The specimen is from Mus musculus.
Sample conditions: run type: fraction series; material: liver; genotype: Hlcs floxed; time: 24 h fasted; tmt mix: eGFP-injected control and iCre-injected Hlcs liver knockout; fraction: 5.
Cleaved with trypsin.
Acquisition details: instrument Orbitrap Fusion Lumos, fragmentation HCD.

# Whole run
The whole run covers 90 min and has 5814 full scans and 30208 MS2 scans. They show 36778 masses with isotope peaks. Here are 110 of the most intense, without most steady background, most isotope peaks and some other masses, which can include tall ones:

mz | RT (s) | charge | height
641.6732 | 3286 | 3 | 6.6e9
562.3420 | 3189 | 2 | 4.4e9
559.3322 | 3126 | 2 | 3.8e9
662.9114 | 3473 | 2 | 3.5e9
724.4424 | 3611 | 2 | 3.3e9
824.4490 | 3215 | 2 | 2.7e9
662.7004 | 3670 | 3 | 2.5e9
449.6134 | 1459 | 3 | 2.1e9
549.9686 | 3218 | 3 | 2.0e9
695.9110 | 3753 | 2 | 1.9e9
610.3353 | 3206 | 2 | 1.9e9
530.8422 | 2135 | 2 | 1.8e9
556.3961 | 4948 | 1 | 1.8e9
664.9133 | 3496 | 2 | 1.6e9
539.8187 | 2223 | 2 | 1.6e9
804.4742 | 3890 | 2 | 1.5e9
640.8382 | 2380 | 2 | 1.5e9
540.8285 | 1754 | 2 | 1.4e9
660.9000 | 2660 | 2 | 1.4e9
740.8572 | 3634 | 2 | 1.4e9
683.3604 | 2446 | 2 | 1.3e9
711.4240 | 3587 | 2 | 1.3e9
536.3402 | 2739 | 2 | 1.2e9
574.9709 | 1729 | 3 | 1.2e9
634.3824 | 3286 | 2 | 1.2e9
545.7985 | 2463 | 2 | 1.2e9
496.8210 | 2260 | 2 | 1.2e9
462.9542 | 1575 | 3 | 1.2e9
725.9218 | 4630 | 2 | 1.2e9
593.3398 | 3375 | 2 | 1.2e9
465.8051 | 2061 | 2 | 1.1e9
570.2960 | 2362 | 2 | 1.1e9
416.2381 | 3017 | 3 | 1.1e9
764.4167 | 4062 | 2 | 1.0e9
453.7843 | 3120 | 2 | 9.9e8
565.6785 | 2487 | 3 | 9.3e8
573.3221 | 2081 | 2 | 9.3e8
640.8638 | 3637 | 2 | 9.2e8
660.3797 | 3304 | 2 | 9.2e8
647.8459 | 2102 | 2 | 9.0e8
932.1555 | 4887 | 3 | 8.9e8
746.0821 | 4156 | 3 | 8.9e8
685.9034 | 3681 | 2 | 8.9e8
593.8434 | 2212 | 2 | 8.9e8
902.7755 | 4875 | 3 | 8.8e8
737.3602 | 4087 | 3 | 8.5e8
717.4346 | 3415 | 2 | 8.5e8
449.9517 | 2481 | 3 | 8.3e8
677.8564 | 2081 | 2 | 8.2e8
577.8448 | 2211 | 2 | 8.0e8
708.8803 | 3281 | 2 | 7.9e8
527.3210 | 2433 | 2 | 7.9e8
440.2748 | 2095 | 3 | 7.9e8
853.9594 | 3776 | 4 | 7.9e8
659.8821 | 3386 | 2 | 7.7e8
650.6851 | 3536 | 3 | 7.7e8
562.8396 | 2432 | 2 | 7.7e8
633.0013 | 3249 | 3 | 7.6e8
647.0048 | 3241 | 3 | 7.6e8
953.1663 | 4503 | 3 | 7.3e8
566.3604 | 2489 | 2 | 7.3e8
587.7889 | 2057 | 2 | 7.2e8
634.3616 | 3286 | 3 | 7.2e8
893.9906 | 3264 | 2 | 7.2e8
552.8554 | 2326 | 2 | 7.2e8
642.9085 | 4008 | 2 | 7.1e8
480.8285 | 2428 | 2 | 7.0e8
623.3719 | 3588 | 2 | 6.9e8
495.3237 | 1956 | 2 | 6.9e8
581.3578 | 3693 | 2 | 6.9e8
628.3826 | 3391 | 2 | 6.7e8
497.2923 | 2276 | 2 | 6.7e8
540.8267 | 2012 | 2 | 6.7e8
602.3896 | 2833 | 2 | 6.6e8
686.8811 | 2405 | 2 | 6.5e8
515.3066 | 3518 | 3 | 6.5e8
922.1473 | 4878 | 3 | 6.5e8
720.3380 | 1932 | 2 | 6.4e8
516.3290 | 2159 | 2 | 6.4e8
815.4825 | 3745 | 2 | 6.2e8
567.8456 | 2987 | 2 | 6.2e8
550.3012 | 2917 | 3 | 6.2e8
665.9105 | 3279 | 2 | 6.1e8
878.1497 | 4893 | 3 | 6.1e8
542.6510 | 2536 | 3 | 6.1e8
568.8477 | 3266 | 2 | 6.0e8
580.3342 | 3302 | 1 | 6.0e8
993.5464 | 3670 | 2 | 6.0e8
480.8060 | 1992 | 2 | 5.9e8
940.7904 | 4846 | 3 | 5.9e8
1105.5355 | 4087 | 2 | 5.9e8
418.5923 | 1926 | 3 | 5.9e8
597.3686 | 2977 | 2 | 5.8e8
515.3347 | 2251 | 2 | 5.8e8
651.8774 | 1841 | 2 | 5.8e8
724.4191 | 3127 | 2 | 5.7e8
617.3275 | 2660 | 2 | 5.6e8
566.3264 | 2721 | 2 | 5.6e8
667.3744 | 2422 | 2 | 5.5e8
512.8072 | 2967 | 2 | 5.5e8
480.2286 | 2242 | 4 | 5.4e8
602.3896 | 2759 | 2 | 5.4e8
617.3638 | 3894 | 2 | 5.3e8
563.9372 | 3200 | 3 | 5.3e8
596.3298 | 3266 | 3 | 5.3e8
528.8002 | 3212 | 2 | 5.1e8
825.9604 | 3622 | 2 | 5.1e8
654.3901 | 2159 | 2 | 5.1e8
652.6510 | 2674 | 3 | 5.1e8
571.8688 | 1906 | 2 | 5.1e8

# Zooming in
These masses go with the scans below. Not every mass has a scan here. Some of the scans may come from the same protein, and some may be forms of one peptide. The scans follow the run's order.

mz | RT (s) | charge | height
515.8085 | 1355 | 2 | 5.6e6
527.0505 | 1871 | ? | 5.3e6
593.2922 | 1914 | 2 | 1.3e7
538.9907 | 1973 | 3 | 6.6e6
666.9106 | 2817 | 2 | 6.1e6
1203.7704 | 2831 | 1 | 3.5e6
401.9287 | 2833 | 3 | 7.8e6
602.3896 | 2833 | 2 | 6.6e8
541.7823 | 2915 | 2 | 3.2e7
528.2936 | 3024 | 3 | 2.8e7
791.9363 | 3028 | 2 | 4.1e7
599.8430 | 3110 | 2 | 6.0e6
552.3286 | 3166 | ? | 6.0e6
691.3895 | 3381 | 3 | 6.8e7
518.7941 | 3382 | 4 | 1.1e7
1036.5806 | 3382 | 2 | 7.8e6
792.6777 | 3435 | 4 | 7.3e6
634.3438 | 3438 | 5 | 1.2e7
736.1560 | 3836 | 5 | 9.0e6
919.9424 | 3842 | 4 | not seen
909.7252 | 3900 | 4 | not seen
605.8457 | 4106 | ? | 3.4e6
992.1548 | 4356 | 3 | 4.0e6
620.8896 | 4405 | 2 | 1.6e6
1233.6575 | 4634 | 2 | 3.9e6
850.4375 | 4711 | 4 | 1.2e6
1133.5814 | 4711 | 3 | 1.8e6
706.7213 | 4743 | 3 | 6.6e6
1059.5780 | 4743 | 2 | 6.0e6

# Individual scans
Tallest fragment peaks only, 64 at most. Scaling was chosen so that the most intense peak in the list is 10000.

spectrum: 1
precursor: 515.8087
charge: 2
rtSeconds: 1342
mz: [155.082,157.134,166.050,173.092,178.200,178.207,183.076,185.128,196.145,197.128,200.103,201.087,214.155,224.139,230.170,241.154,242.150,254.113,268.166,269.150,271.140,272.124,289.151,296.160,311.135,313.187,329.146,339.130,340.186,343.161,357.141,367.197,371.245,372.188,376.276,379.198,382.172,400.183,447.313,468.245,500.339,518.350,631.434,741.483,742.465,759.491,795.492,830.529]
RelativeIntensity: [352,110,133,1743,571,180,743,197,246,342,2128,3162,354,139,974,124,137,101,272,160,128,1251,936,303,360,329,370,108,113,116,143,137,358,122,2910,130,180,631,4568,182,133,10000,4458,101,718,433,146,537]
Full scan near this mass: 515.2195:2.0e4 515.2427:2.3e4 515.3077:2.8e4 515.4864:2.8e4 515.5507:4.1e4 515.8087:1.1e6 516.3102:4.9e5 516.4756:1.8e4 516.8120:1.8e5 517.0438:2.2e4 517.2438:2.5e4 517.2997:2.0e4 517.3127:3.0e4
Marked peaks:
y1 +K[TMT6plex] 376.28
y2 +A 447.31
y3 +A 518.35
y4 +I 631.43
y5 +Q 759.49
y6 +A 830.53
b2 +AE 201.09
b3 +A 272.12
b4 +Q 400.18
y3-18 500.34
y5-17 742.47
b2-18 183.08
b3-18 254.11
b4-18 382.17
a2 173.09
a4 372.19
IA-28 internal 157.13
IA internal 185.13
AQ internal 200.10
QI-28 internal 214.16
QI internal 242.15
EAQ-18 internal 311.14
AQI internal 313.19
EAQ internal 329.15
tag ion 230.17
Candidates, best first:
* AEAQIAAK[TMT6plex] - 99%
Source protein: Aspartate aminotransferase, mitochondrial (Got2, P05202)

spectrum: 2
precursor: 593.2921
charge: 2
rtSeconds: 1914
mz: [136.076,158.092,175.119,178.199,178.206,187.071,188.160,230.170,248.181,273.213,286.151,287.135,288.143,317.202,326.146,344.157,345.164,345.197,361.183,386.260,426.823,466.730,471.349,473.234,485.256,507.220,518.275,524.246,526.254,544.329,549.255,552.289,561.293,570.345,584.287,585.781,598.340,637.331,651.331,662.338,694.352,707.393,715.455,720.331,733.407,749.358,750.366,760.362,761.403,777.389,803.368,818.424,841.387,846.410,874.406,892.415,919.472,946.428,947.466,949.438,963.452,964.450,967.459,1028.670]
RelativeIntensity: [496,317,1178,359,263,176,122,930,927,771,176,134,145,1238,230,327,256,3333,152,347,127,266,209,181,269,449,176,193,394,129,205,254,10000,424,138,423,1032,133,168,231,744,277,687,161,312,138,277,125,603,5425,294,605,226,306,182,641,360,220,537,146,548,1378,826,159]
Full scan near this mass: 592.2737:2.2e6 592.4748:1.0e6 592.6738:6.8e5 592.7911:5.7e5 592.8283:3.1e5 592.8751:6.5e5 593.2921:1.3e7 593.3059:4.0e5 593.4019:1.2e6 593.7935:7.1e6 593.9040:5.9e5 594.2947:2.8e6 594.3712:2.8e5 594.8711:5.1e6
Marked peaks:
y1 +R 175.12
y3 +GE 361.18
y4 +Y 524.25
y5 +L 637.33
y6 +G 694.35
y7 +M[Oxidation] 841.39
b1 +[TMT6plex]-N[Deamidated] 345.20
b3 +M[Oxidation]G 549.26
b4 +L 662.34
y1-17 158.09
y2-18 286.15
y2-17 287.14
y3-17 344.16
y4-17 507.22
y7-64 777.39
b3-64 485.26
b4-64 598.34
b5-64 761.40
b6-64 818.42
b7-64 947.47
a1 317.20
prec-64^2 561.29
prec-18^2 584.29
imm(Y) 136.08
tag ion 230.17
Candidates, best first:
* [TMT6plex]-N[Deamidated]M[Oxidation]GLYGER - 99%
Source protein: Aspartate aminotransferase, mitochondrial (Got2, P05202)

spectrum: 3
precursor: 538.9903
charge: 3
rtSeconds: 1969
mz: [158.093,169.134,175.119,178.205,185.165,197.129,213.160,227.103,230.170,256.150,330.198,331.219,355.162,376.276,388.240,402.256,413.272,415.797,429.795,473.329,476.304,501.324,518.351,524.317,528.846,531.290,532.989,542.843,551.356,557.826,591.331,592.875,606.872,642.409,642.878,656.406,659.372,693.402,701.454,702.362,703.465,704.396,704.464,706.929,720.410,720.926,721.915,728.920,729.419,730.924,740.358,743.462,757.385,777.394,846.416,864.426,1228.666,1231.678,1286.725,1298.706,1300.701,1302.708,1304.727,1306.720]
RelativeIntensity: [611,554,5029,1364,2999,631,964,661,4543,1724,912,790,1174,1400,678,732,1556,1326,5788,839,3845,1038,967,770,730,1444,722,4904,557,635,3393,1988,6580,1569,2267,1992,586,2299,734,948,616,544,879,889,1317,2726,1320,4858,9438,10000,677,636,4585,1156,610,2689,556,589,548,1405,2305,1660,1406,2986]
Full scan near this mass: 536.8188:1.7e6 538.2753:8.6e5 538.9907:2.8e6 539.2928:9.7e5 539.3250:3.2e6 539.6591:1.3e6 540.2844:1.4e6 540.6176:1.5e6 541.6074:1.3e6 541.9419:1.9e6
Marked peaks:
y1 +R 175.12
y4 +QVE 531.29
y6 +PE 757.39
y7^2 +K[TMT6plex] 557.83
y9^2 +GL 642.88
b1 +[TMT6plex]-T 331.22
b2 +G 388.24
b3 +L 501.32
b4^2 +K[TMT6plex] 429.80
b6^2 +PE 542.84
b7^2 +Q 606.87
b8^2 +V 656.41
b9^2 +E 720.93
y1-17 158.09
y6-17 740.36
a3 473.33
prec-18^3 532.99
PEQ internal 355.16
tag ion 230.17
Candidates, best first:
* [TMT6plex]-TGLK[TMT6plex]PEQVER - 99%
Source protein: Aspartate aminotransferase, mitochondrial (Got2, P05202)

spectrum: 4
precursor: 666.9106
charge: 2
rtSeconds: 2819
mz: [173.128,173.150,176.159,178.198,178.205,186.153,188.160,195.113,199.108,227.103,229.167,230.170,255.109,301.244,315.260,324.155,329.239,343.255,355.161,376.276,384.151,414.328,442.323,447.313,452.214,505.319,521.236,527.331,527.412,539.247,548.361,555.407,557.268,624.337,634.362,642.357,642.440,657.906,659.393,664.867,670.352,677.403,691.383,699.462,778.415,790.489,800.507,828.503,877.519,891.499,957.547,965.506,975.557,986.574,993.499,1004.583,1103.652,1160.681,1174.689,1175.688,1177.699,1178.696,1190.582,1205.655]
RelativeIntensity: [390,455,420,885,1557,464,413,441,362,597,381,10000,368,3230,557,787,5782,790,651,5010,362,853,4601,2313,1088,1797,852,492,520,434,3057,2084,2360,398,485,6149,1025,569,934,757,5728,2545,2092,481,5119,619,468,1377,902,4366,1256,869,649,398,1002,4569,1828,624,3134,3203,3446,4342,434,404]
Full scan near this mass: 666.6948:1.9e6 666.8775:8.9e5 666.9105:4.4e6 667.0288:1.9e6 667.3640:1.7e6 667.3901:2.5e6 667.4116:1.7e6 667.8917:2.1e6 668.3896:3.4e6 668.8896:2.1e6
Marked peaks:
y1 +K[TMT6plex] 376.28
y2 +E 505.32
y3 +E 634.36
y4 +G 691.38
y5 +S 778.42
y6 +I 891.50
y7 +I 1004.58
b1 +[TMT6plex]-V 329.24
b2 +I 442.32
b3 +I 555.41
b4 +S 642.44
b5 +G 699.46
b6 +E 828.50
b7 +E 957.55
y7-18 986.57
a1 301.24
a2 414.33
a3 527.41
a6 800.51
prec-18^2 657.91
tag ion 230.17
Candidates, best first:
* [TMT6plex]-VIISGEEK[TMT6plex] - 99%
Source protein: AMP deaminase 2 (Ampd2, Q9DBT5)

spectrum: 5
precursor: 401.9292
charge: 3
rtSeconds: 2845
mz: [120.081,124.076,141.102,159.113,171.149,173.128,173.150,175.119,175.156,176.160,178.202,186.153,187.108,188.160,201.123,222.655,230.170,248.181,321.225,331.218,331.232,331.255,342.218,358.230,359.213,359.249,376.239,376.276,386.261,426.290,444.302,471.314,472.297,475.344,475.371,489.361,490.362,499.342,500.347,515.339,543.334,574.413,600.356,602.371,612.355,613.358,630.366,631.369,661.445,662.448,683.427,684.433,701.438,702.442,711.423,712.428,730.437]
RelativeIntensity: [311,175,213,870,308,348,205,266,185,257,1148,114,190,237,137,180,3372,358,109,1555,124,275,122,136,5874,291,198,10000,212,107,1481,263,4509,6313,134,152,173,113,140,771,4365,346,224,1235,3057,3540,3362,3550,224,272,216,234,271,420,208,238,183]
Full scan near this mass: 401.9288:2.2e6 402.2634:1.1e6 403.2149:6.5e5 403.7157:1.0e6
Marked peaks:
y1 +K[TMT6plex] 376.28
y2 +V 475.34
y3 +V 574.41
y4 +S 661.45
b1 +[TMT6plex]-E 359.21
b2 +I 472.30
b3 +A 543.33
b4 +S 630.37
y1-17 359.25
y5-17^2 358.23
b4-18 612.36
b5-18 711.42
a1 331.22
a2 444.30
a3 515.34
a4 602.37
SV-28 internal 159.11
SV internal 187.11
tag ion 230.17
Candidates, best first:
* [TMT6plex]-EIASVVK[TMT6plex] - 98%
Source protein: Aspartate aminotransferase, mitochondrial (Got2, P05202)

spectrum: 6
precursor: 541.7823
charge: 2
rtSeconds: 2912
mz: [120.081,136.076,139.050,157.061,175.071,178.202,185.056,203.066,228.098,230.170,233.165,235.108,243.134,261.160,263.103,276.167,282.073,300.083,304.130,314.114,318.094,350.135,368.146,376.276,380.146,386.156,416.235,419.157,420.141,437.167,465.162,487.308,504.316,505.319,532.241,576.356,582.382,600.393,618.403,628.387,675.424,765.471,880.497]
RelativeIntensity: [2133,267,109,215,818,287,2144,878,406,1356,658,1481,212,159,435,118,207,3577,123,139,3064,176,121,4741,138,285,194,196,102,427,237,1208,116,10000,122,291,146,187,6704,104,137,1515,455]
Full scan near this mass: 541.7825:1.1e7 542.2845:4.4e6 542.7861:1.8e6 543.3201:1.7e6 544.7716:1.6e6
Marked peaks:
y1 +K[TMT6plex] 376.28
y2 +E 505.32
y3 +L 618.40
y4 +F 765.47
y5 +D 880.50
b2 +DS 203.07
b3 +D 318.09
b4 +F 465.16
y2-18 487.31
y3-18 600.39
b2-18 185.06
b3-18 300.08
a2 175.07
a4 437.17
FL-28 internal 233.17
DF-28 internal 235.11
LE internal 243.13
FL internal 261.16
DF internal 263.10
SDF internal 350.14
imm(F) 120.08
tag ion 230.17
Candidates, best first:
* DSDFLEK[TMT6plex] - 98%
Source protein: Acyl-coenzyme A diphosphatase NUDT19 (Nudt19, P11930)

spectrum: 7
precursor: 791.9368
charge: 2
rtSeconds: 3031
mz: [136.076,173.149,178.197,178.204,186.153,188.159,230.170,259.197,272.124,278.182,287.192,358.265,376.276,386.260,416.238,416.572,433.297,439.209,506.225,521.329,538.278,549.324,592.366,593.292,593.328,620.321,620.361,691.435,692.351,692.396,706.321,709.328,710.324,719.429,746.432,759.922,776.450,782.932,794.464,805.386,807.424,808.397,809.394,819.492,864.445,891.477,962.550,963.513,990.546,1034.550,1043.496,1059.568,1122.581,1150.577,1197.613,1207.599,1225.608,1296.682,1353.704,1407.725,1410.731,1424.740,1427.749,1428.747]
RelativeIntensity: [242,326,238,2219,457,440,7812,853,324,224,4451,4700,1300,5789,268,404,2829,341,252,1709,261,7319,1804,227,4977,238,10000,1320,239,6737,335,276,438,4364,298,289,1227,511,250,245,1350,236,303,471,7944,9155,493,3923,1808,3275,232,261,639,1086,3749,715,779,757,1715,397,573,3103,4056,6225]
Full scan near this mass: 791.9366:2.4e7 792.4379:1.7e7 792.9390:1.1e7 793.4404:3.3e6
Marked peaks:
y1 +K[TMT6plex] 376.28
y2 +G 433.30
y3 +C[Carbamidomethyl] 593.33
y4 +V 692.40
y5 +D 807.42
y6 +G 864.45
y7 +V 963.51
y8 +A 1034.55
y9 +Y 1197.61
y10 +V 1296.68
b1 +[TMT6plex]-G 287.19
b2 +V 386.26
b3 +Y 549.32
b4 +A 620.36
b5 +V 719.43
b6 +G 776.45
b7 +D 891.48
b8 +V 990.55
b9 +C[Carbamidomethyl] 1150.58
b10 +G 1207.60
a1 259.20
a2 358.27
a3 521.33
a4 592.37
a5 691.44
a8 962.55
a9 1122.58
prec-18^2 782.93
VGD internal 272.12
imm(Y) 136.08
tag ion 230.17
Candidates, best first:
* [TMT6plex]-GVYAVGDVC[Carbamidomethyl]GK[TMT6plex] - 99%
Source protein: Glutathione reductase, mitochondrial (Gsr, P47791)

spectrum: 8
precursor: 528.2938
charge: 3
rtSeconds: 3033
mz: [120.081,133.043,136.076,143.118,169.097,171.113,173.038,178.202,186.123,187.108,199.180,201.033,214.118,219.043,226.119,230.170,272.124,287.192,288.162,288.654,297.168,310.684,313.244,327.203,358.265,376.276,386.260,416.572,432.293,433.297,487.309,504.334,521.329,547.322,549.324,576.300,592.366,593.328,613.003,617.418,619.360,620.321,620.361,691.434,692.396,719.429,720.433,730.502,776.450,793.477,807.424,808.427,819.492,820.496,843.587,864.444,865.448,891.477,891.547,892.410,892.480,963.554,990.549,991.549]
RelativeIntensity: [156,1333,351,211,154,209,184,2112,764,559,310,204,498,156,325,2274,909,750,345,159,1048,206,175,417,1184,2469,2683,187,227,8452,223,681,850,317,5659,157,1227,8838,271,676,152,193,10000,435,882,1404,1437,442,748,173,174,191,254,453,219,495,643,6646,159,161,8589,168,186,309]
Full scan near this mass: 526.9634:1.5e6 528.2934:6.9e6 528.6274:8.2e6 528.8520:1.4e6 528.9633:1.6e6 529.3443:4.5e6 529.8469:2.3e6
The same neutral mass as scan 7, at another charge and at about the same time. Recurring here: that scan's b7, b8, y1, y2, y3, y4, y5 and y6.
Marked peaks:
y1 +K[TMT6plex] 376.28
y2 +G 433.30
y3 +C[Carbamidomethyl] 593.33
y3^2 297.17
y4 +V 692.40
y5 +D 807.42
y6 +G 864.44
b1 +[TMT6plex]-G 287.19
b2 +V 386.26
b3 +Y 549.32
b4 +A 620.36
b5 +V 719.43
b6 +G 776.45
b7 +D 891.48
b8 +V 990.55
y3-17 576.30
y3-17^2 288.65
a2 358.27
a3 521.33
a4 592.37
a5 691.43
AV-28 internal 143.12
AV internal 171.11
VGD internal 272.12
imm(C(cam)) 133.04
imm(Y) 136.08
tag ion 230.17
Candidates, best first:
* [TMT6plex]-GVYAVGDVC[Carbamidomethyl]GK[TMT6plex] - 99%
Source protein: Glutathione reductase, mitochondrial (Gsr, P47791)

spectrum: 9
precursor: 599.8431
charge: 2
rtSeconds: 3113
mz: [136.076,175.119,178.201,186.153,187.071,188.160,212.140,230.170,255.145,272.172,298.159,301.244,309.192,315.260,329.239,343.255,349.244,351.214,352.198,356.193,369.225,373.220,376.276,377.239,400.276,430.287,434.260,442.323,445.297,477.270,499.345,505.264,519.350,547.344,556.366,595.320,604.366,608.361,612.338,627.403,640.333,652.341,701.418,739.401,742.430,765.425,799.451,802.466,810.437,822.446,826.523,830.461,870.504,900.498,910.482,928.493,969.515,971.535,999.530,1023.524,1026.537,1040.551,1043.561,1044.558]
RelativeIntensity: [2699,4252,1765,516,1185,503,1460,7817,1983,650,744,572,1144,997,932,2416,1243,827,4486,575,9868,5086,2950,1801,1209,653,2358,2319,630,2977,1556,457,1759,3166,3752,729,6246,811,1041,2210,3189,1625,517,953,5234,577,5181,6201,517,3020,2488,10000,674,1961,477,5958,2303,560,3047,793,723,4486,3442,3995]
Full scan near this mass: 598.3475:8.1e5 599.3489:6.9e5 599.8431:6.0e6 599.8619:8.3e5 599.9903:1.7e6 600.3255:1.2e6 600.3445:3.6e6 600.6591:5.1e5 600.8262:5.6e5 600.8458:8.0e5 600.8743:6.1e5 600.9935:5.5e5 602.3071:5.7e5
Marked peaks:
y1 +R 175.12
y2 +P 272.17
y3 +P 369.23
y5 +PE 595.32
y6 +G 652.34
y7 +L 765.43
y8 +G 822.45
b1 +[TMT6plex]-F 377.24
b2 +G 434.26
b3 +L 547.34
b4 +G 604.37
b5 +P 701.42
b6 +E 830.46
y2-17 255.15
y3-18 351.21
y3-17 352.20
a1 349.24
a3 519.35
a6 802.47
tag ion 230.17
Candidates, best first:
* [TMT6plex]-FGLGPEPPR - 99%
Source protein: Acyl-coenzyme A diphosphatase NUDT19 (Nudt19, P11930)

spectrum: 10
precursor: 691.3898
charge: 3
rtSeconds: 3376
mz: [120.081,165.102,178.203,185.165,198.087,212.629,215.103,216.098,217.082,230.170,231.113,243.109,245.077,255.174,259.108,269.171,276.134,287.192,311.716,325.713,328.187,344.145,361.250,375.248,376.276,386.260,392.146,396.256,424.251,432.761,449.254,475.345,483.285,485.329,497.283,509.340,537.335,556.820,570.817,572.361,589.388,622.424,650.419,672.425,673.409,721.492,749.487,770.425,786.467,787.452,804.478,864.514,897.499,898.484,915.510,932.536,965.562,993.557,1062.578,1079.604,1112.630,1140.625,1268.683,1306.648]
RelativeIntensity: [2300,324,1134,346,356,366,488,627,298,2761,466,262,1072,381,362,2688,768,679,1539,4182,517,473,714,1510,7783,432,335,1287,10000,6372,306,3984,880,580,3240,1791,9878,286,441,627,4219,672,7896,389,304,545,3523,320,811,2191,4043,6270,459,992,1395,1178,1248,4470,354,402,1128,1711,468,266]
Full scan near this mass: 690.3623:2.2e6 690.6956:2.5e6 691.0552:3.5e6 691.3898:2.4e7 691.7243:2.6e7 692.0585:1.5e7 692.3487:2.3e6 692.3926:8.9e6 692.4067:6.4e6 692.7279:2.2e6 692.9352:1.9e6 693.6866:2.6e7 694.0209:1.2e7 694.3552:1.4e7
Marked peaks:
y1 +K[TMT6plex] 376.28
y2 +V 475.35
y3 +N 589.39
y5 +NT 804.48
y6 +Q 932.54
y7 +F 1079.60
b1 +[TMT6plex]-G 287.19
b2 +H 424.25
b2^2 212.63
b3 +I 537.34
b3^2 269.17
b4 +L 650.42
b4^2 325.71
b5 +V 749.49
b5^2 375.25
b6 +D 864.51
b6^2 432.76
b7 +E 993.56
b7^2 497.28
b8 +F 1140.63
b8^2 570.82
b9 +Q 1268.68
y3-17 572.36
y4-18 672.43
y4-17 673.41
y5-18 786.47
y5-17 787.45
y6-17 915.51
y7-17 1062.58
y9-17 1306.65
a2 396.26
a3 509.34
a4 622.42
a5 721.49
a7 965.56
a8 1112.63
NT-18 internal 198.09
VD internal 215.10
NT internal 216.10
DE-28 internal 217.08
QN internal 243.11
DE internal 245.08
FQ internal 276.13
LVD internal 328.19
VDE internal 344.15
DEF internal 392.15
imm(F) 120.08
tag ion 230.17
Candidates, best first:
* [TMT6plex]-GHILVDEFQNTNVK[TMT6plex] - 99%
Source protein: Glutathione reductase, mitochondrial (Gsr, P47791)

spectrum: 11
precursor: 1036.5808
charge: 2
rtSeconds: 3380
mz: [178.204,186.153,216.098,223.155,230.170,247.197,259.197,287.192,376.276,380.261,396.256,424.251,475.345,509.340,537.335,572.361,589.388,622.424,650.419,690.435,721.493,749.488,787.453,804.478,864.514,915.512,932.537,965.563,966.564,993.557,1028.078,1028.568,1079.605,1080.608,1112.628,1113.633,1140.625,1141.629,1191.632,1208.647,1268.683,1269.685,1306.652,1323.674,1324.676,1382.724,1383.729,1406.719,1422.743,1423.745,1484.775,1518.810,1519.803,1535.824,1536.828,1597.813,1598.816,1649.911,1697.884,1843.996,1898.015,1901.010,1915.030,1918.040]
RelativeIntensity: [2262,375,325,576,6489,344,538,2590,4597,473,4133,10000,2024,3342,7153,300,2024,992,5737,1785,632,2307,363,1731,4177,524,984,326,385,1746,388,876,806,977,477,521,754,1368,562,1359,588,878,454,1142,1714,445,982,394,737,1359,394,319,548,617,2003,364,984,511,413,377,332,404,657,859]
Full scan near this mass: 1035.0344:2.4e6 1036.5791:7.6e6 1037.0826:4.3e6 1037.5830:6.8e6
Same neutral mass as scan 10, in a different charge state and at about the same time. The peaks in common include that scan's b8, b9, y1, y2, y3, y5, y6 and y7.
Marked peaks:
y1 +K[TMT6plex] 376.28
y2 +V 475.35
y3 +N 589.39
y4 +T 690.44
y5 +N 804.48
y6 +Q 932.54
y7 +F 1079.61
y8 +E 1208.65
y9 +D 1323.67
y10 +V 1422.74
y11 +L 1535.82
b1 +[TMT6plex]-G 287.19
b2 +H 424.25
b3 +I 537.34
b4 +L 650.42
b5 +V 749.49
b6 +D 864.51
b7 +E 993.56
b8 +F 1140.63
b9 +Q 1268.68
b10 +N 1382.72
b12 +TN 1597.81
y3-17 572.36
y5-17 787.45
y6-17 915.51
y9-17 1306.65
y11-17 1518.81
a1 259.20
a2 396.26
a3 509.34
a4 622.42
a5 721.49
a7 965.56
a8 1112.63
NT internal 216.10
tag ion 230.17
a7+i 966.56
y7+i 1080.61
a8+i 1113.63
b9+i 1269.69
y9+i 1324.68
y11-17+i 1519.80
Candidates, best first:
* [TMT6plex]-GHILVDEFQNTNVK[TMT6plex] - 99%
Source protein: Glutathione reductase, mitochondrial (Gsr, P47791)

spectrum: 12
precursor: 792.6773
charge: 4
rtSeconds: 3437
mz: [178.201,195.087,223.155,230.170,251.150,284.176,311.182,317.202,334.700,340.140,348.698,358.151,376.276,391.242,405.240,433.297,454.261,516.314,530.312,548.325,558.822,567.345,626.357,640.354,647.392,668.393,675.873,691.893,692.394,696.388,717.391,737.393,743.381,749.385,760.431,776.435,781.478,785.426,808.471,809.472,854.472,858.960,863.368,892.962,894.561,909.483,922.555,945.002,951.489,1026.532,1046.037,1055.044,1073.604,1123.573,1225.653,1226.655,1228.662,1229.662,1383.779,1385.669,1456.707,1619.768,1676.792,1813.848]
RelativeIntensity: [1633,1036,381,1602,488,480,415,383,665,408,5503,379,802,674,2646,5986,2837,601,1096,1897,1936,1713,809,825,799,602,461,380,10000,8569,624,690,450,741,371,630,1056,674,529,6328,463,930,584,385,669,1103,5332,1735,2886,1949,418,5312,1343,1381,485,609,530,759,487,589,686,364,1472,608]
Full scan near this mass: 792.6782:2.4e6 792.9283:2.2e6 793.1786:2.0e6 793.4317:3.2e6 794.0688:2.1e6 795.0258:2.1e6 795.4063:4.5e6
Marked peaks:
y1 +K[TMT6plex] 376.28
y2 +G 433.30
y3 +N[Deamidated] 548.33
y4 +V 647.39
y5 +E 776.44
y8 +PTV 1073.60
y11 +GPR 1383.78
y11^2 692.39
y13^2 +AD 785.43
y14^2 +F 858.96
y15^2 +T 909.48
y16^2 +A 945.00
y17^2 +Y 1026.53
y18^2 +G 1055.04
y19^2 +H 1123.57
y19^3 749.39
b1 +[TMT6plex]-S 317.20
b2 +H 454.26
b3 +I 567.35
b3^2 284.18
b4 +E 696.39
b4^2 348.70
b5 +I 809.47
b5^2 405.24
b6 +I 922.56
b7^2 +H 530.31
b8^2 +G 558.82
b9^2 +Y 640.35
b10^2 +A 675.87
b14^2 892.96
y18-18^2 1046.04
b11-18^2 717.39
a4 668.39
a5 781.48
a6 894.56
HG internal 195.09
HI-28 internal 223.16
HI internal 251.15
GPR internal 311.18
HGY internal 358.15
tag ion 230.17
Candidates, best first:
* [TMT6plex]-SHIEIIHGYATFADGPRPTVEVN[Deamidated]GK[TMT6plex] - 99%
Source protein: Glutathione reductase, mitochondrial (Gsr, P47791)

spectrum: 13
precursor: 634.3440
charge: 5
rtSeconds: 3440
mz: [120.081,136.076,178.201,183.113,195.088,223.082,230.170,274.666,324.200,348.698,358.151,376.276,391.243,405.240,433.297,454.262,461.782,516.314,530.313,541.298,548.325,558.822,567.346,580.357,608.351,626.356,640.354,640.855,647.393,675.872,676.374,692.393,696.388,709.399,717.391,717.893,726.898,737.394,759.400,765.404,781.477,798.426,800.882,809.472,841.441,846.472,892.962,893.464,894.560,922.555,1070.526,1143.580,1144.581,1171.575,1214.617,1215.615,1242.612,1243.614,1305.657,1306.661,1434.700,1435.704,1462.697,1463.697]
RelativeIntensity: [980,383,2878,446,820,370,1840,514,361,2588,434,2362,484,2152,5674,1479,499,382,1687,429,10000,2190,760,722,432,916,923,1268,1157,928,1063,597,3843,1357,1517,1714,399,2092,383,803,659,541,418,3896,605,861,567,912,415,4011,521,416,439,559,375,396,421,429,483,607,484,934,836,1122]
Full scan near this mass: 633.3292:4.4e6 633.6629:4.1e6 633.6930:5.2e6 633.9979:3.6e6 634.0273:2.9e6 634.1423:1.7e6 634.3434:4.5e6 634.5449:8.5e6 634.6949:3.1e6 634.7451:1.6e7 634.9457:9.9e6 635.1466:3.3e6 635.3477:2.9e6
The same neutral mass as scan 12, in a different charge state and at about the same time. The peaks in common include that scan's b9^2, b10^2, b14^2, y1, y2, y3, y4 and y11^2.
Marked peaks:
y1 +K[TMT6plex] 376.28
y2 +G 433.30
y3 +N[Deamidated] 548.33
y3^2 274.67
y4 +V 647.39
y4^2 324.20
y11^2 692.39
b2 +[TMT6plex]-SH 454.26
b3 +I 567.35
b4 +E 696.39
b4^2 348.70
b5 +I 809.47
b5^2 405.24
b6 +I 922.56
b6^2 461.78
b7^2 +H 530.31
b8^2 +G 558.82
b9^2 +Y 640.35
b10^2 +A 675.87
b14^2 892.96
b11-18^2 717.39
a5 781.48
a6 894.56
HG internal 195.09
HGY internal 358.15
imm(F) 120.08
imm(Y) 136.08
tag ion 230.17
b9^2+i 640.86
b10^2+i 676.37
b11-18^2+i 717.89
b14^2+i 893.46
Candidates, best first:
* [TMT6plex]-SHIEIIHGYATFADGPRPTVEVN[Deamidated]GK[TMT6plex] - 99%
Source protein: Glutathione reductase, mitochondrial (Gsr, P47791)

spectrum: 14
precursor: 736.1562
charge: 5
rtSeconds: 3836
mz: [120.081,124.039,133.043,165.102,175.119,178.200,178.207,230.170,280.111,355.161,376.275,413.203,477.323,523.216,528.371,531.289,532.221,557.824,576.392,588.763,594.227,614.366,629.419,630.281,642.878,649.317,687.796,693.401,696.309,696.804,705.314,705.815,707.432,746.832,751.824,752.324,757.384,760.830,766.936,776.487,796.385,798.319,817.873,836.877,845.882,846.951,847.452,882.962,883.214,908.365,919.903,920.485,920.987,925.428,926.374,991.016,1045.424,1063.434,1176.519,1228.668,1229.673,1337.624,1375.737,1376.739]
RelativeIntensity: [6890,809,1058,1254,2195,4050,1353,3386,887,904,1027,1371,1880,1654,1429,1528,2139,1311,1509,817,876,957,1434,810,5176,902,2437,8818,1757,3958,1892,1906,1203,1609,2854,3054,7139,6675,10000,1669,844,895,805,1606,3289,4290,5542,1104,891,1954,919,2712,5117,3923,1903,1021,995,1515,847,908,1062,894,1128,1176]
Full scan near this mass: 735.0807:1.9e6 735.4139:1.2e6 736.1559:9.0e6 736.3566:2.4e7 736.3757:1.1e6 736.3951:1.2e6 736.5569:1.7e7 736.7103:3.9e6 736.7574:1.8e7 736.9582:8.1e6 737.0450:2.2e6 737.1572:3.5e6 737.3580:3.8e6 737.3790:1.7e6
Against scan 3, the neutral mass is about 2061.80 Da heavier. Shared peaks include scan 3's y1, y4, y6, y7^2 and y9^2.
Marked peaks:
y1 +R 175.12
y4 +QVE 531.29
y6 +PE 757.38
y7^2 +K[TMT6plex] 557.82
y8^2 +L 614.37
y9^2 +G 642.88
y10^2 +T 693.40
y11^2 +F 766.94
y12^2 +C[Carbamidomethyl] 846.95
y13^2 +F 920.49
b7 798.32
b8 +Q 926.37
b9 +H 1063.43
b9^2 532.22
b10 +I 1176.52
b10^2 588.76
b12^2 +TD 696.80
b13^2 +Q 760.83
b15^2 +IG 845.88
b6-18 594.23
b8-18 908.37
b9-18 1045.42
b9-18^2 523.22
b11-18^2 630.28
b12-18^2 687.80
b13-18^2 751.82
b15-18^2 836.88
PEQ internal 355.16
GLK[TMT6plex] internal 528.37
TGLK[TMT6plex] internal 629.42
imm(F) 120.08
imm(C(cam)) 133.04
tag ion 230.17
b13-18^2+i 752.32
y12^2+i 847.45
y13^2+i 920.99
Candidates, best first:
* EGSSHNWQHITDQIGM[Oxidation]FC[Carbamidomethyl]FTGLK[TMT6plex]PEQVER - 99%
Source protein: Aspartate aminotransferase, mitochondrial (Got2, P05202)

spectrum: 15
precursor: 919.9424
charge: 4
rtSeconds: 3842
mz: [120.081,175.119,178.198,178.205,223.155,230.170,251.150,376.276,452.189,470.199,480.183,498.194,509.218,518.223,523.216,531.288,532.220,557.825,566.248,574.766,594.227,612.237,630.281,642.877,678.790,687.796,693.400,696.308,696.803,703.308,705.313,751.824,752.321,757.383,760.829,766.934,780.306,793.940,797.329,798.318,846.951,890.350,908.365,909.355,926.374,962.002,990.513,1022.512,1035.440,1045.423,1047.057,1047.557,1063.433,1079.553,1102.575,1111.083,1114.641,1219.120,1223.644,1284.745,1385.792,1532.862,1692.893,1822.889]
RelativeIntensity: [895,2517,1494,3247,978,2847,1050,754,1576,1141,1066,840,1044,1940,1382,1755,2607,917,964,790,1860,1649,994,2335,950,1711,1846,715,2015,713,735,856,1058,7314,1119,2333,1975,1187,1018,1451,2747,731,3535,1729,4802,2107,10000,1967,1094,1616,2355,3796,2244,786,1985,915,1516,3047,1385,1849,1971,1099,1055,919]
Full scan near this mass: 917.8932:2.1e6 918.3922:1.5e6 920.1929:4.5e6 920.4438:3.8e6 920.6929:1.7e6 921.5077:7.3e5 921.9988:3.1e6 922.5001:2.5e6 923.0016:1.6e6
Same neutral mass as scan 14, in a different charge state and at about the same time. Shared peaks include that scan's y1, y4, y6, y7^2, y9^2, y10^2, y11^2 and y12^2.
Marked peaks:
y1 +R 175.12
y4 +QVE 531.29
y6 +PE 757.38
y7 +K[TMT6plex] 1114.64
y7^2 557.83
y9 +GL 1284.75
y9^2 642.88
y10 +T 1385.79
y10^2 693.40
y11 +F 1532.86
y11^2 766.93
y12 +C[Carbamidomethyl] 1692.89
y12^2 846.95
y15^2 +GM[Oxidation]F 1022.51
b5 498.19
b6 +N 612.24
b7 +W 798.32
b8 +Q 926.37
b9 +H 1063.43
b9^2 532.22
b12^2 +ITD 696.80
b13^2 +Q 760.83
y15-64^2 990.51
b5-18 480.18
b6-18 594.23
b7-18 780.31
b8-18 908.37
b8-17 909.36
b9-18 1045.42
b9-18^2 523.22
b11-18^2 630.28
b12-18^2 687.80
b13-18^2 751.82
b13-17^2 752.32
a5 470.20
a9 1035.44
HI-28 internal 223.16
HI internal 251.15
HNWQ internal 566.25
imm(F) 120.08
tag ion 230.17
Candidates, best first:
* EGSSHNWQHITDQIGM[Oxidation]FC[Carbamidomethyl]FTGLK[TMT6plex]PEQVER - 99%
Source protein: Aspartate aminotransferase, mitochondrial (Got2, P05202)

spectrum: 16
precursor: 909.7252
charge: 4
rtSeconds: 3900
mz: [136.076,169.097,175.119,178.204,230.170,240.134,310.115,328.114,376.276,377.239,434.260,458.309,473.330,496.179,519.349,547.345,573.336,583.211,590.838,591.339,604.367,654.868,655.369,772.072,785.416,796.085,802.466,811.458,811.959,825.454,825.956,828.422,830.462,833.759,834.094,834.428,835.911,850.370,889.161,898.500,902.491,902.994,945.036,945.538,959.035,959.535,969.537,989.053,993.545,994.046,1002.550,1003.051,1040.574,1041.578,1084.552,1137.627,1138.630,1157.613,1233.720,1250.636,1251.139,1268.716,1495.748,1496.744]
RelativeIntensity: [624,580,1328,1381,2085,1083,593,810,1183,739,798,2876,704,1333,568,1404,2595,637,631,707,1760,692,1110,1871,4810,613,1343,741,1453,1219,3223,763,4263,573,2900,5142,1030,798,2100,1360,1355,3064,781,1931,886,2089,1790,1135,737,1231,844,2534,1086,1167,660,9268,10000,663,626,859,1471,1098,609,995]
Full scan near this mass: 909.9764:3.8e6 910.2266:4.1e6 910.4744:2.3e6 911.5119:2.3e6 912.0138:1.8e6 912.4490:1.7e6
Relative to scan 9, the neutral mass is about 2437.20 Da heavier. Recurring here: scan 9's b1, b2, b3, b4, b6 and y1.
Marked peaks:
y1 +R 175.12
y4 +VAL 458.31
y5 +D 573.34
y7 +PD 785.42
y8 +L 898.50
y9 +A 969.54
y10 +A 1040.57
y11 +P 1137.63
y15 1495.75
b1 +[TMT6plex]-F 377.24
b2 +G 434.26
b3 +L 547.35
b4 +G 604.37
b6 +PE 830.46
b9^2 +PPR 590.84
b10^2 +Q 654.87
b13^2 +PPF 825.45
b15^2 +PG 902.49
b16^2 +L 959.04
b17^2 +S 1002.55
b22^3 833.76
b17-18^2 993.55
b17-17^2 994.05
a3 519.35
a6 802.47
PA internal 169.10
PAA internal 240.13
HGD internal 310.12
PDD internal 328.11
tag ion 230.17
b9^2+i 591.34
b10^2+i 655.37
y10+i 1041.58
y11+i 1138.63
y15+i 1496.74
Candidates, best first:
* [TMT6plex]-FGLGPEPPRQPPFPGLSHGDADPAALPDDVALR - 99%
Source protein: Acyl-coenzyme A diphosphatase NUDT19 (Nudt19, P11930)

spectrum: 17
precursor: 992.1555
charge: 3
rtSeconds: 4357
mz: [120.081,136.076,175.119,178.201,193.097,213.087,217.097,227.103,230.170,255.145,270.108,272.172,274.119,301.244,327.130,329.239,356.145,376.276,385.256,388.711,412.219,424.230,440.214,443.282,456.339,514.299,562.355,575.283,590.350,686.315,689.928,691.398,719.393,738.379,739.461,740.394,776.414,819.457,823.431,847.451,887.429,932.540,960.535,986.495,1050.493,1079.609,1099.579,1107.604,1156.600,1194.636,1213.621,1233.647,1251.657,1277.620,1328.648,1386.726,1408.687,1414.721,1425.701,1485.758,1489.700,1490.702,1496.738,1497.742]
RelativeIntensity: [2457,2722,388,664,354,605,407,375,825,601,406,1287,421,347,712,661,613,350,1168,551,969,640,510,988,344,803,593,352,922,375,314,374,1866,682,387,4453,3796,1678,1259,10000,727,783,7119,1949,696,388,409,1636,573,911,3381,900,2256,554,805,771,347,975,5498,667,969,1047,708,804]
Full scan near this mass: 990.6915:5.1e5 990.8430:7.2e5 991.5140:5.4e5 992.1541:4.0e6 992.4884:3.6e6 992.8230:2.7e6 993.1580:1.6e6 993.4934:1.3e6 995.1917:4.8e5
Marked peaks:
y1 +R 175.12
y2 +P 272.17
y3 +L 385.26
y4 +E 514.30
y6 +PE 740.39
y7 +M[Oxidation] 887.43
y8 +Y 1050.49
y11 +GGL 1277.62
y13 +PD 1489.70
b1 +[TMT6plex]-V 329.24
b2 +N 443.28
b3 +F 590.35
b4 +E 719.39
b5 +G 776.41
b6 +A 847.45
b7 +L 960.54
b8 +F 1107.60
b9 +S 1194.64
b10 +G 1251.66
b11 +Y 1414.72
b12 +A 1485.76
y2-17 255.15
y7-64 823.43
y8-64 986.50
y9-64 1099.58
y10-64 1156.60
y11-64 1213.62
y12-64 1328.65
y13-64 1425.70
y14-64 1496.74
b10-18 1233.65
a1 301.24
a3 562.36
a4 691.40
a6 819.46
a7 932.54
a8 1079.61
a11 1386.73
PD internal 213.09
PE internal 227.10
PDG internal 270.11
PDGG internal 327.13
PEE internal 356.15
PDGGL internal 440.21
imm(F) 120.08
imm(Y) 136.08
tag ion 230.17
y13+i 1490.70
y14-64+i 1497.74
Candidates, best first:
* [TMT6plex]-VNFEGALFSGYAPDGGLYM[Oxidation]PEELPR - 99%
Source protein: Threonine synthase-like 2 (Thnsl2, Q80W22)

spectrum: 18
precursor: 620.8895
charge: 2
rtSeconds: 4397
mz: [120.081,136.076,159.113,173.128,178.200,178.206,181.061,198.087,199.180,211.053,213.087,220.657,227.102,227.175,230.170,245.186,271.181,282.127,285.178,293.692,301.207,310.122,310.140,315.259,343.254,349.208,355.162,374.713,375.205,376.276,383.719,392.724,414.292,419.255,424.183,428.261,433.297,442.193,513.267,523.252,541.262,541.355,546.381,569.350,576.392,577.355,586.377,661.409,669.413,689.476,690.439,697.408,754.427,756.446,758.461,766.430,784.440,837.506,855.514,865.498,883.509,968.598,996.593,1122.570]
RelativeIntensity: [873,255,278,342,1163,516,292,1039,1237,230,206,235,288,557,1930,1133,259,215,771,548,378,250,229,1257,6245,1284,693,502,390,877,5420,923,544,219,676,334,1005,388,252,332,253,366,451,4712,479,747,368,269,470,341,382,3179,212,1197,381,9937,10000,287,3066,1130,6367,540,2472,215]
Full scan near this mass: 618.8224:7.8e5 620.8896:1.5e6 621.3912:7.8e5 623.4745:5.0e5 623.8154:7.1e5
Marked peaks:
y2 +LL 245.19
b1 +[TMT6plex]-I 343.25
b3 +PE 569.35
b4 +Q 697.41
b5 +S 784.44
b6 +V 883.51
b7 +L 996.59
y2-18 227.18
b5-18 766.43
b6-18 865.50
a1 315.26
a3 541.36
a4 669.41
a5 756.45
a6 855.51
a7 968.60
PE internal 227.10
PEQ internal 355.16
PEQS internal 442.19
PEQSV internal 541.26
tag ion 230.17
Candidates, best first:
* [TMT6plex]-IPEQSVLLL - 99%
Source protein: Aspartate aminotransferase, mitochondrial (Got2, P05202)

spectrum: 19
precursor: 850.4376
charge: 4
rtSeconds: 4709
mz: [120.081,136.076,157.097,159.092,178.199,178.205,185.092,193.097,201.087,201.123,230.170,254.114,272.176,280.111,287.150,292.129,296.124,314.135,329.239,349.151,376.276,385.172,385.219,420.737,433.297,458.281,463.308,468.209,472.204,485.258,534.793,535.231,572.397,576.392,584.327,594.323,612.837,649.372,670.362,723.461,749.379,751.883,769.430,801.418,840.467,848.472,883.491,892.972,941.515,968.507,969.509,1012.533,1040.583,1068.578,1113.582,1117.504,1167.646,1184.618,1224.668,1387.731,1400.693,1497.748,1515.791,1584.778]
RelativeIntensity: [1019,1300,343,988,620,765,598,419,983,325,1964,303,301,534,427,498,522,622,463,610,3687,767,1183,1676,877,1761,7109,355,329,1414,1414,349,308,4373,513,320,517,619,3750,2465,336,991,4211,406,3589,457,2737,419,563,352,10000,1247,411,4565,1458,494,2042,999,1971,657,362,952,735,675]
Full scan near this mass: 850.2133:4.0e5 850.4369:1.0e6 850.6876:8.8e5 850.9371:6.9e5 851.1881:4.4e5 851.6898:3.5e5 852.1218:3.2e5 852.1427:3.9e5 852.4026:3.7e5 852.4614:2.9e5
Marked peaks:
y1 +K[TMT6plex] 376.28
y2 +S 463.31
y3 +L 576.39
y4 +F 723.46
y5 +C[Carbamidomethyl] 883.49
y6 +E 1012.53
y7 +T 1113.58
y8 +A 1184.62
y10 +SE 1400.69
y11 +P 1497.75
y11^2 749.38
y12 +S 1584.78
b1 +[TMT6plex]-V 329.24
b2 +E 458.28
b4 +PD 670.36
b5 +V 769.43
b6 +A 840.47
b7 +E 969.51
b8 +V 1068.58
b9 +V 1167.65
b10 +G 1224.67
b11 +Y 1387.73
b12 +Q 1515.79
a7 941.52
a8 1040.58
VG internal 157.10
SP internal 185.09
AE internal 201.09
LS internal 201.12
YQ internal 292.13
PSE-18 internal 296.12
PSE internal 314.14
GYQ internal 349.15
PSEA internal 385.17
GYQW internal 535.23
imm(F) 120.08
imm(Y) 136.08
imm(W) 159.09
tag ion 230.17
Candidates, best first:
* [TMT6plex]-VEPDVAEVVGYQWLSPSEATEC[Carbamidomethyl]FLSK[TMT6plex] - 99%
Source protein: Acyl-coenzyme A diphosphatase NUDT19 (Nudt19, P11930)

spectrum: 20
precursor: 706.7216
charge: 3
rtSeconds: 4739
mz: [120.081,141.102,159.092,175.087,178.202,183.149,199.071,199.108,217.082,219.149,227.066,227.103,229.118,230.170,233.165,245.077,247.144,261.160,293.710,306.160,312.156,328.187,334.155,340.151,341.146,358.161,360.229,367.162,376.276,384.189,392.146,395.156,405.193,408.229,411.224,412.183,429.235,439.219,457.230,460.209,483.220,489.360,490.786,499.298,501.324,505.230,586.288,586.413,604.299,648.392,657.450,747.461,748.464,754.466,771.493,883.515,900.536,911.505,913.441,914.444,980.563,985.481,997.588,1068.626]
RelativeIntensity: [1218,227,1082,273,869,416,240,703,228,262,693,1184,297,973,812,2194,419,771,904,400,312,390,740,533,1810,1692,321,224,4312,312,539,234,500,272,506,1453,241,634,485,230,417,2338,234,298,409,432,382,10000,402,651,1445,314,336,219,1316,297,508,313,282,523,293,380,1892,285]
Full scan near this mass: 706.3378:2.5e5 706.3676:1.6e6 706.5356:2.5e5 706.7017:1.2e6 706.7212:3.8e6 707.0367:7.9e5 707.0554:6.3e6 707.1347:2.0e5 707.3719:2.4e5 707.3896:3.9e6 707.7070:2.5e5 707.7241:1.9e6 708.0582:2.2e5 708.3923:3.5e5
Marked peaks:
y1 +K[TMT6plex] 376.28
y2 +L 489.36
y3 +P 586.41
y3^2 293.71
y4 +A 657.45
y5 +N 771.49
y6 +E 900.54
y7 +P 997.59
y7^2 499.30
y8 +A 1068.63
b2 +ED 245.08
b3 +L 358.16
b4 +V 457.23
b5 +F 604.30
y5-17 754.47
y6-17 883.52
y7-17 980.56
y7-17^2 490.79
b2-18 227.07
b3-18 340.15
b4-18 439.22
b5-18 586.29
a2 217.08
a4 429.24
PE-28 internal 199.11
VF-28 internal 219.15
PE internal 227.10
DL internal 229.12
FI-28 internal 233.17
VF internal 247.14
FI internal 261.16
FW-28 internal 306.16
DLV internal 328.19
FW internal 334.16
PEN internal 341.15
LVF internal 360.23
FWA internal 405.19
FIF internal 408.23
APEN internal 412.18
imm(F) 120.08
imm(W) 159.09
tag ion 230.17
Candidates, best first:
* EDLVFIFWAPENAPLK[TMT6plex] - 99%
Source protein: Cofilin-1 (Cfl1, P18760)

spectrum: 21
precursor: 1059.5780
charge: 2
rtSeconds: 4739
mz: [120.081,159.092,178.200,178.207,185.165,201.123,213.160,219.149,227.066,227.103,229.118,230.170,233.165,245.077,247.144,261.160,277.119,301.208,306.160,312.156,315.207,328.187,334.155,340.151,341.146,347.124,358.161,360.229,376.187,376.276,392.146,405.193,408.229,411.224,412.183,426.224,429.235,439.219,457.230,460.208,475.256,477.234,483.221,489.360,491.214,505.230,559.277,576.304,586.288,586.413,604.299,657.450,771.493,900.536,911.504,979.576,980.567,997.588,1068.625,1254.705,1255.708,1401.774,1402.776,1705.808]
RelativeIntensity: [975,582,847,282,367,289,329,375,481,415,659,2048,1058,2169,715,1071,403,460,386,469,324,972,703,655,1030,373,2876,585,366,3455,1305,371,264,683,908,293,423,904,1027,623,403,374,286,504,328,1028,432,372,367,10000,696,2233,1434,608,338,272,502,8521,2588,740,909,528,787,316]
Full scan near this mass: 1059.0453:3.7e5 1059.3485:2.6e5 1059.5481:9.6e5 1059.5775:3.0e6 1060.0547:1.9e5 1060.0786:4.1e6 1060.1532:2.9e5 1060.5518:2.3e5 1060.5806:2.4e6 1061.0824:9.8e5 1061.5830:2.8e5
Same neutral mass as scan 20, at another charge and at about the same time. The peaks in common include scan 20's y1, y2, y3, y4, y5, y6, y7 and y8.
Marked peaks:
y1 +K[TMT6plex] 376.28
y2 +L 489.36
y3 +P 586.41
y4 +A 657.45
y5 +N 771.49
y6 +E 900.54
y7 +P 997.59
y8 +A 1068.63
y9 +W 1254.71
y10 +F 1401.77
b2 +ED 245.08
b3 +L 358.16
b4 +V 457.23
b5 +F 604.30
y7-18 979.58
y7-17 980.57
b2-18 227.07
b3-18 340.15
b4-18 439.22
b5-18 586.29
a4 429.24
a5 576.30
LV-28 internal 185.17
DL-28 internal 201.12
LV internal 213.16
VF-28 internal 219.15
PE internal 227.10
DL internal 229.12
FI-28 internal 233.17
VF internal 247.14
FI internal 261.16
FW-28 internal 306.16
DLV internal 328.19
FW internal 334.16
PEN internal 341.15
LVF internal 360.23
FWA internal 405.19
FIF internal 408.23
APEN internal 412.18
DLVF internal 475.26
imm(F) 120.08
imm(W) 159.09
tag ion 230.17
y9+i 1255.71
y10+i 1402.78
Candidates, best first:
* EDLVFIFWAPENAPLK[TMT6plex] - 99%
Source protein: Cofilin-1 (Cfl1, P18760)

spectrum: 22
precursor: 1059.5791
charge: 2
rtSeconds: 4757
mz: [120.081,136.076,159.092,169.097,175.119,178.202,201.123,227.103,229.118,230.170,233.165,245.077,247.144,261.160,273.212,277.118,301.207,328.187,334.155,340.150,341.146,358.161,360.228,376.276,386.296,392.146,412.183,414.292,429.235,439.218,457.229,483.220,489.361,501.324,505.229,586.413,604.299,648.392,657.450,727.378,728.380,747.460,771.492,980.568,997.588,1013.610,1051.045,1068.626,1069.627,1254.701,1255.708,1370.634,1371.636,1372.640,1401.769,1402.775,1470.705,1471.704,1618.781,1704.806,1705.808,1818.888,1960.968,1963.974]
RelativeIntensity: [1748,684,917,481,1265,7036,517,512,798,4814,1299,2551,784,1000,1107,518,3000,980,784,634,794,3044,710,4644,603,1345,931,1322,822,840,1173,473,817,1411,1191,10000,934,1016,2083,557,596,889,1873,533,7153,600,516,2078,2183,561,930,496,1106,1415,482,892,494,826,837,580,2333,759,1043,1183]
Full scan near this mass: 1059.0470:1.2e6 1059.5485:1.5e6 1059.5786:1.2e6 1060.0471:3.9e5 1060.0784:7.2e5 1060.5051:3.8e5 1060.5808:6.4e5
The same neutral mass as scan 20, in a different charge state and at about the same time. The peaks in common include that scan's b5, y1, y2, y3, y4, y5, y7 and y8.
Marked peaks:
y1 +K[TMT6plex] 376.28
y2 +L 489.36
y3 +P 586.41
y4 +A 657.45
y5 +N 771.49
y7 +PE 997.59
y8 +A 1068.63
y9 +W 1254.70
y10 +F 1401.77
b2 +ED 245.08
b3 +L 358.16
b4 +V 457.23
b5 +F 604.30
y7-17 980.57
b3-18 340.15
b4-18 439.22
a4 429.24
AP internal 169.10
DL-28 internal 201.12
PE internal 227.10
DL internal 229.12
FI-28 internal 233.17
VF internal 247.14
FI internal 261.16
DLV internal 328.19
FW internal 334.16
PEN internal 341.15
LVF internal 360.23
APEN internal 412.18
imm(F) 120.08
imm(W) 159.09
tag ion 230.17
y8+i 1069.63
Candidates, best first:
* EDLVFIFWAPENAPLK[TMT6plex] - 99%
Source protein: Cofilin-1 (Cfl1, P18760)

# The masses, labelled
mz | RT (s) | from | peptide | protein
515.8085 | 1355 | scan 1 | AEAQIAAK[TMT6plex] | Got2
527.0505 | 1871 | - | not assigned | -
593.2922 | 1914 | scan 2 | [TMT6plex]-N[Deamidated]M[Oxidation]GLYGER | Got2
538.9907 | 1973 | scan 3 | [TMT6plex]-TGLK[TMT6plex]PEQVER | Got2
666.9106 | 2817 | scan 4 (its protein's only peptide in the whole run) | [TMT6plex]-VIISGEEK[TMT6plex] | Ampd2 (rests on one peptide)
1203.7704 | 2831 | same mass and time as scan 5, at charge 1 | [TMT6plex]-EIASVVK[TMT6plex] | Got2
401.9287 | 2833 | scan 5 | [TMT6plex]-EIASVVK[TMT6plex] | Got2
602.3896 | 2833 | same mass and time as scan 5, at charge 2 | [TMT6plex]-EIASVVK[TMT6plex] | Got2
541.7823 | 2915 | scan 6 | DSDFLEK[TMT6plex] | Nudt19
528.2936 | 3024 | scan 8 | [TMT6plex]-GVYAVGDVC[Carbamidomethyl]GK[TMT6plex] | Gsr
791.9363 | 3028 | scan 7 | [TMT6plex]-GVYAVGDVC[Carbamidomethyl]GK[TMT6plex] | Gsr
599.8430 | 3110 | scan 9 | [TMT6plex]-FGLGPEPPR | Nudt19
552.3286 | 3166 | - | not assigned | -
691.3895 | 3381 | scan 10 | [TMT6plex]-GHILVDEFQNTNVK[TMT6plex] | Gsr
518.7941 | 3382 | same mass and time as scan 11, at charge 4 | [TMT6plex]-GHILVDEFQNTNVK[TMT6plex] | Gsr
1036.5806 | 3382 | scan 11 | [TMT6plex]-GHILVDEFQNTNVK[TMT6plex] | Gsr
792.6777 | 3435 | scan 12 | [TMT6plex]-SHIEIIHGYATFADGPRPTVEVN[Deamidated]GK[TMT6plex] | Gsr
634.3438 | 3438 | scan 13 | [TMT6plex]-SHIEIIHGYATFADGPRPTVEVN[Deamidated]GK[TMT6plex] | Gsr
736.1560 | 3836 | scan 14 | EGSSHNWQHITDQIGM[Oxidation]FC[Carbamidomethyl]FTGLK[TMT6plex]PEQVER | Got2
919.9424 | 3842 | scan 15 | EGSSHNWQHITDQIGM[Oxidation]FC[Carbamidomethyl]FTGLK[TMT6plex]PEQVER | Got2
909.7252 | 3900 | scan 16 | [TMT6plex]-FGLGPEPPRQPPFPGLSHGDADPAALPDDVALR | Nudt19
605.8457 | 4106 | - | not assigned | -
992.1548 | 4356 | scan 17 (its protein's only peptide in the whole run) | [TMT6plex]-VNFEGALFSGYAPDGGLYM[Oxidation]PEELPR | Thnsl2 (rests on one peptide)
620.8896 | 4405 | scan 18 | [TMT6plex]-IPEQSVLLL | Got2
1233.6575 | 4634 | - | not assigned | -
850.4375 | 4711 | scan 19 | [TMT6plex]-VEPDVAEVVGYQWLSPSEATEC[Carbamidomethyl]FLSK[TMT6plex] | Nudt19
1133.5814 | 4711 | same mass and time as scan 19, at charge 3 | [TMT6plex]-VEPDVAEVVGYQWLSPSEATEC[Carbamidomethyl]FLSK[TMT6plex] | Nudt19
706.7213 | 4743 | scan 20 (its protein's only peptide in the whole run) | EDLVFIFWAPENAPLK[TMT6plex] | Cfl1 (rests on one peptide)
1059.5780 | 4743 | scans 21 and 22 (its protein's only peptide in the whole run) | EDLVFIFWAPENAPLK[TMT6plex] | Cfl1 (rests on one peptide)

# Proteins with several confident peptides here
- Scans 1, 2, 3, 5, 14, 15 and 18: 6 peptides of Aspartate aminotransferase, mitochondrial (Got2, P05202). These scans cover residues 83-90, 201-209, 228-234, 280-287 and 365-393 of its 430 residues.
- Scans 6, 9, 16 and 19: 4 peptides of Acyl-coenzyme A diphosphatase NUDT19 (Nudt19, P11930). These scans cover residues 74-106, 206-231 and 294-300 of its 357 residues.
- Scans 7, 8, 10, 11, 12 and 13: 3 peptides of Glutathione reductase, mitochondrial (Gsr, P47791). These scans cover residues 143-167 and 333-357 of its 500 residues.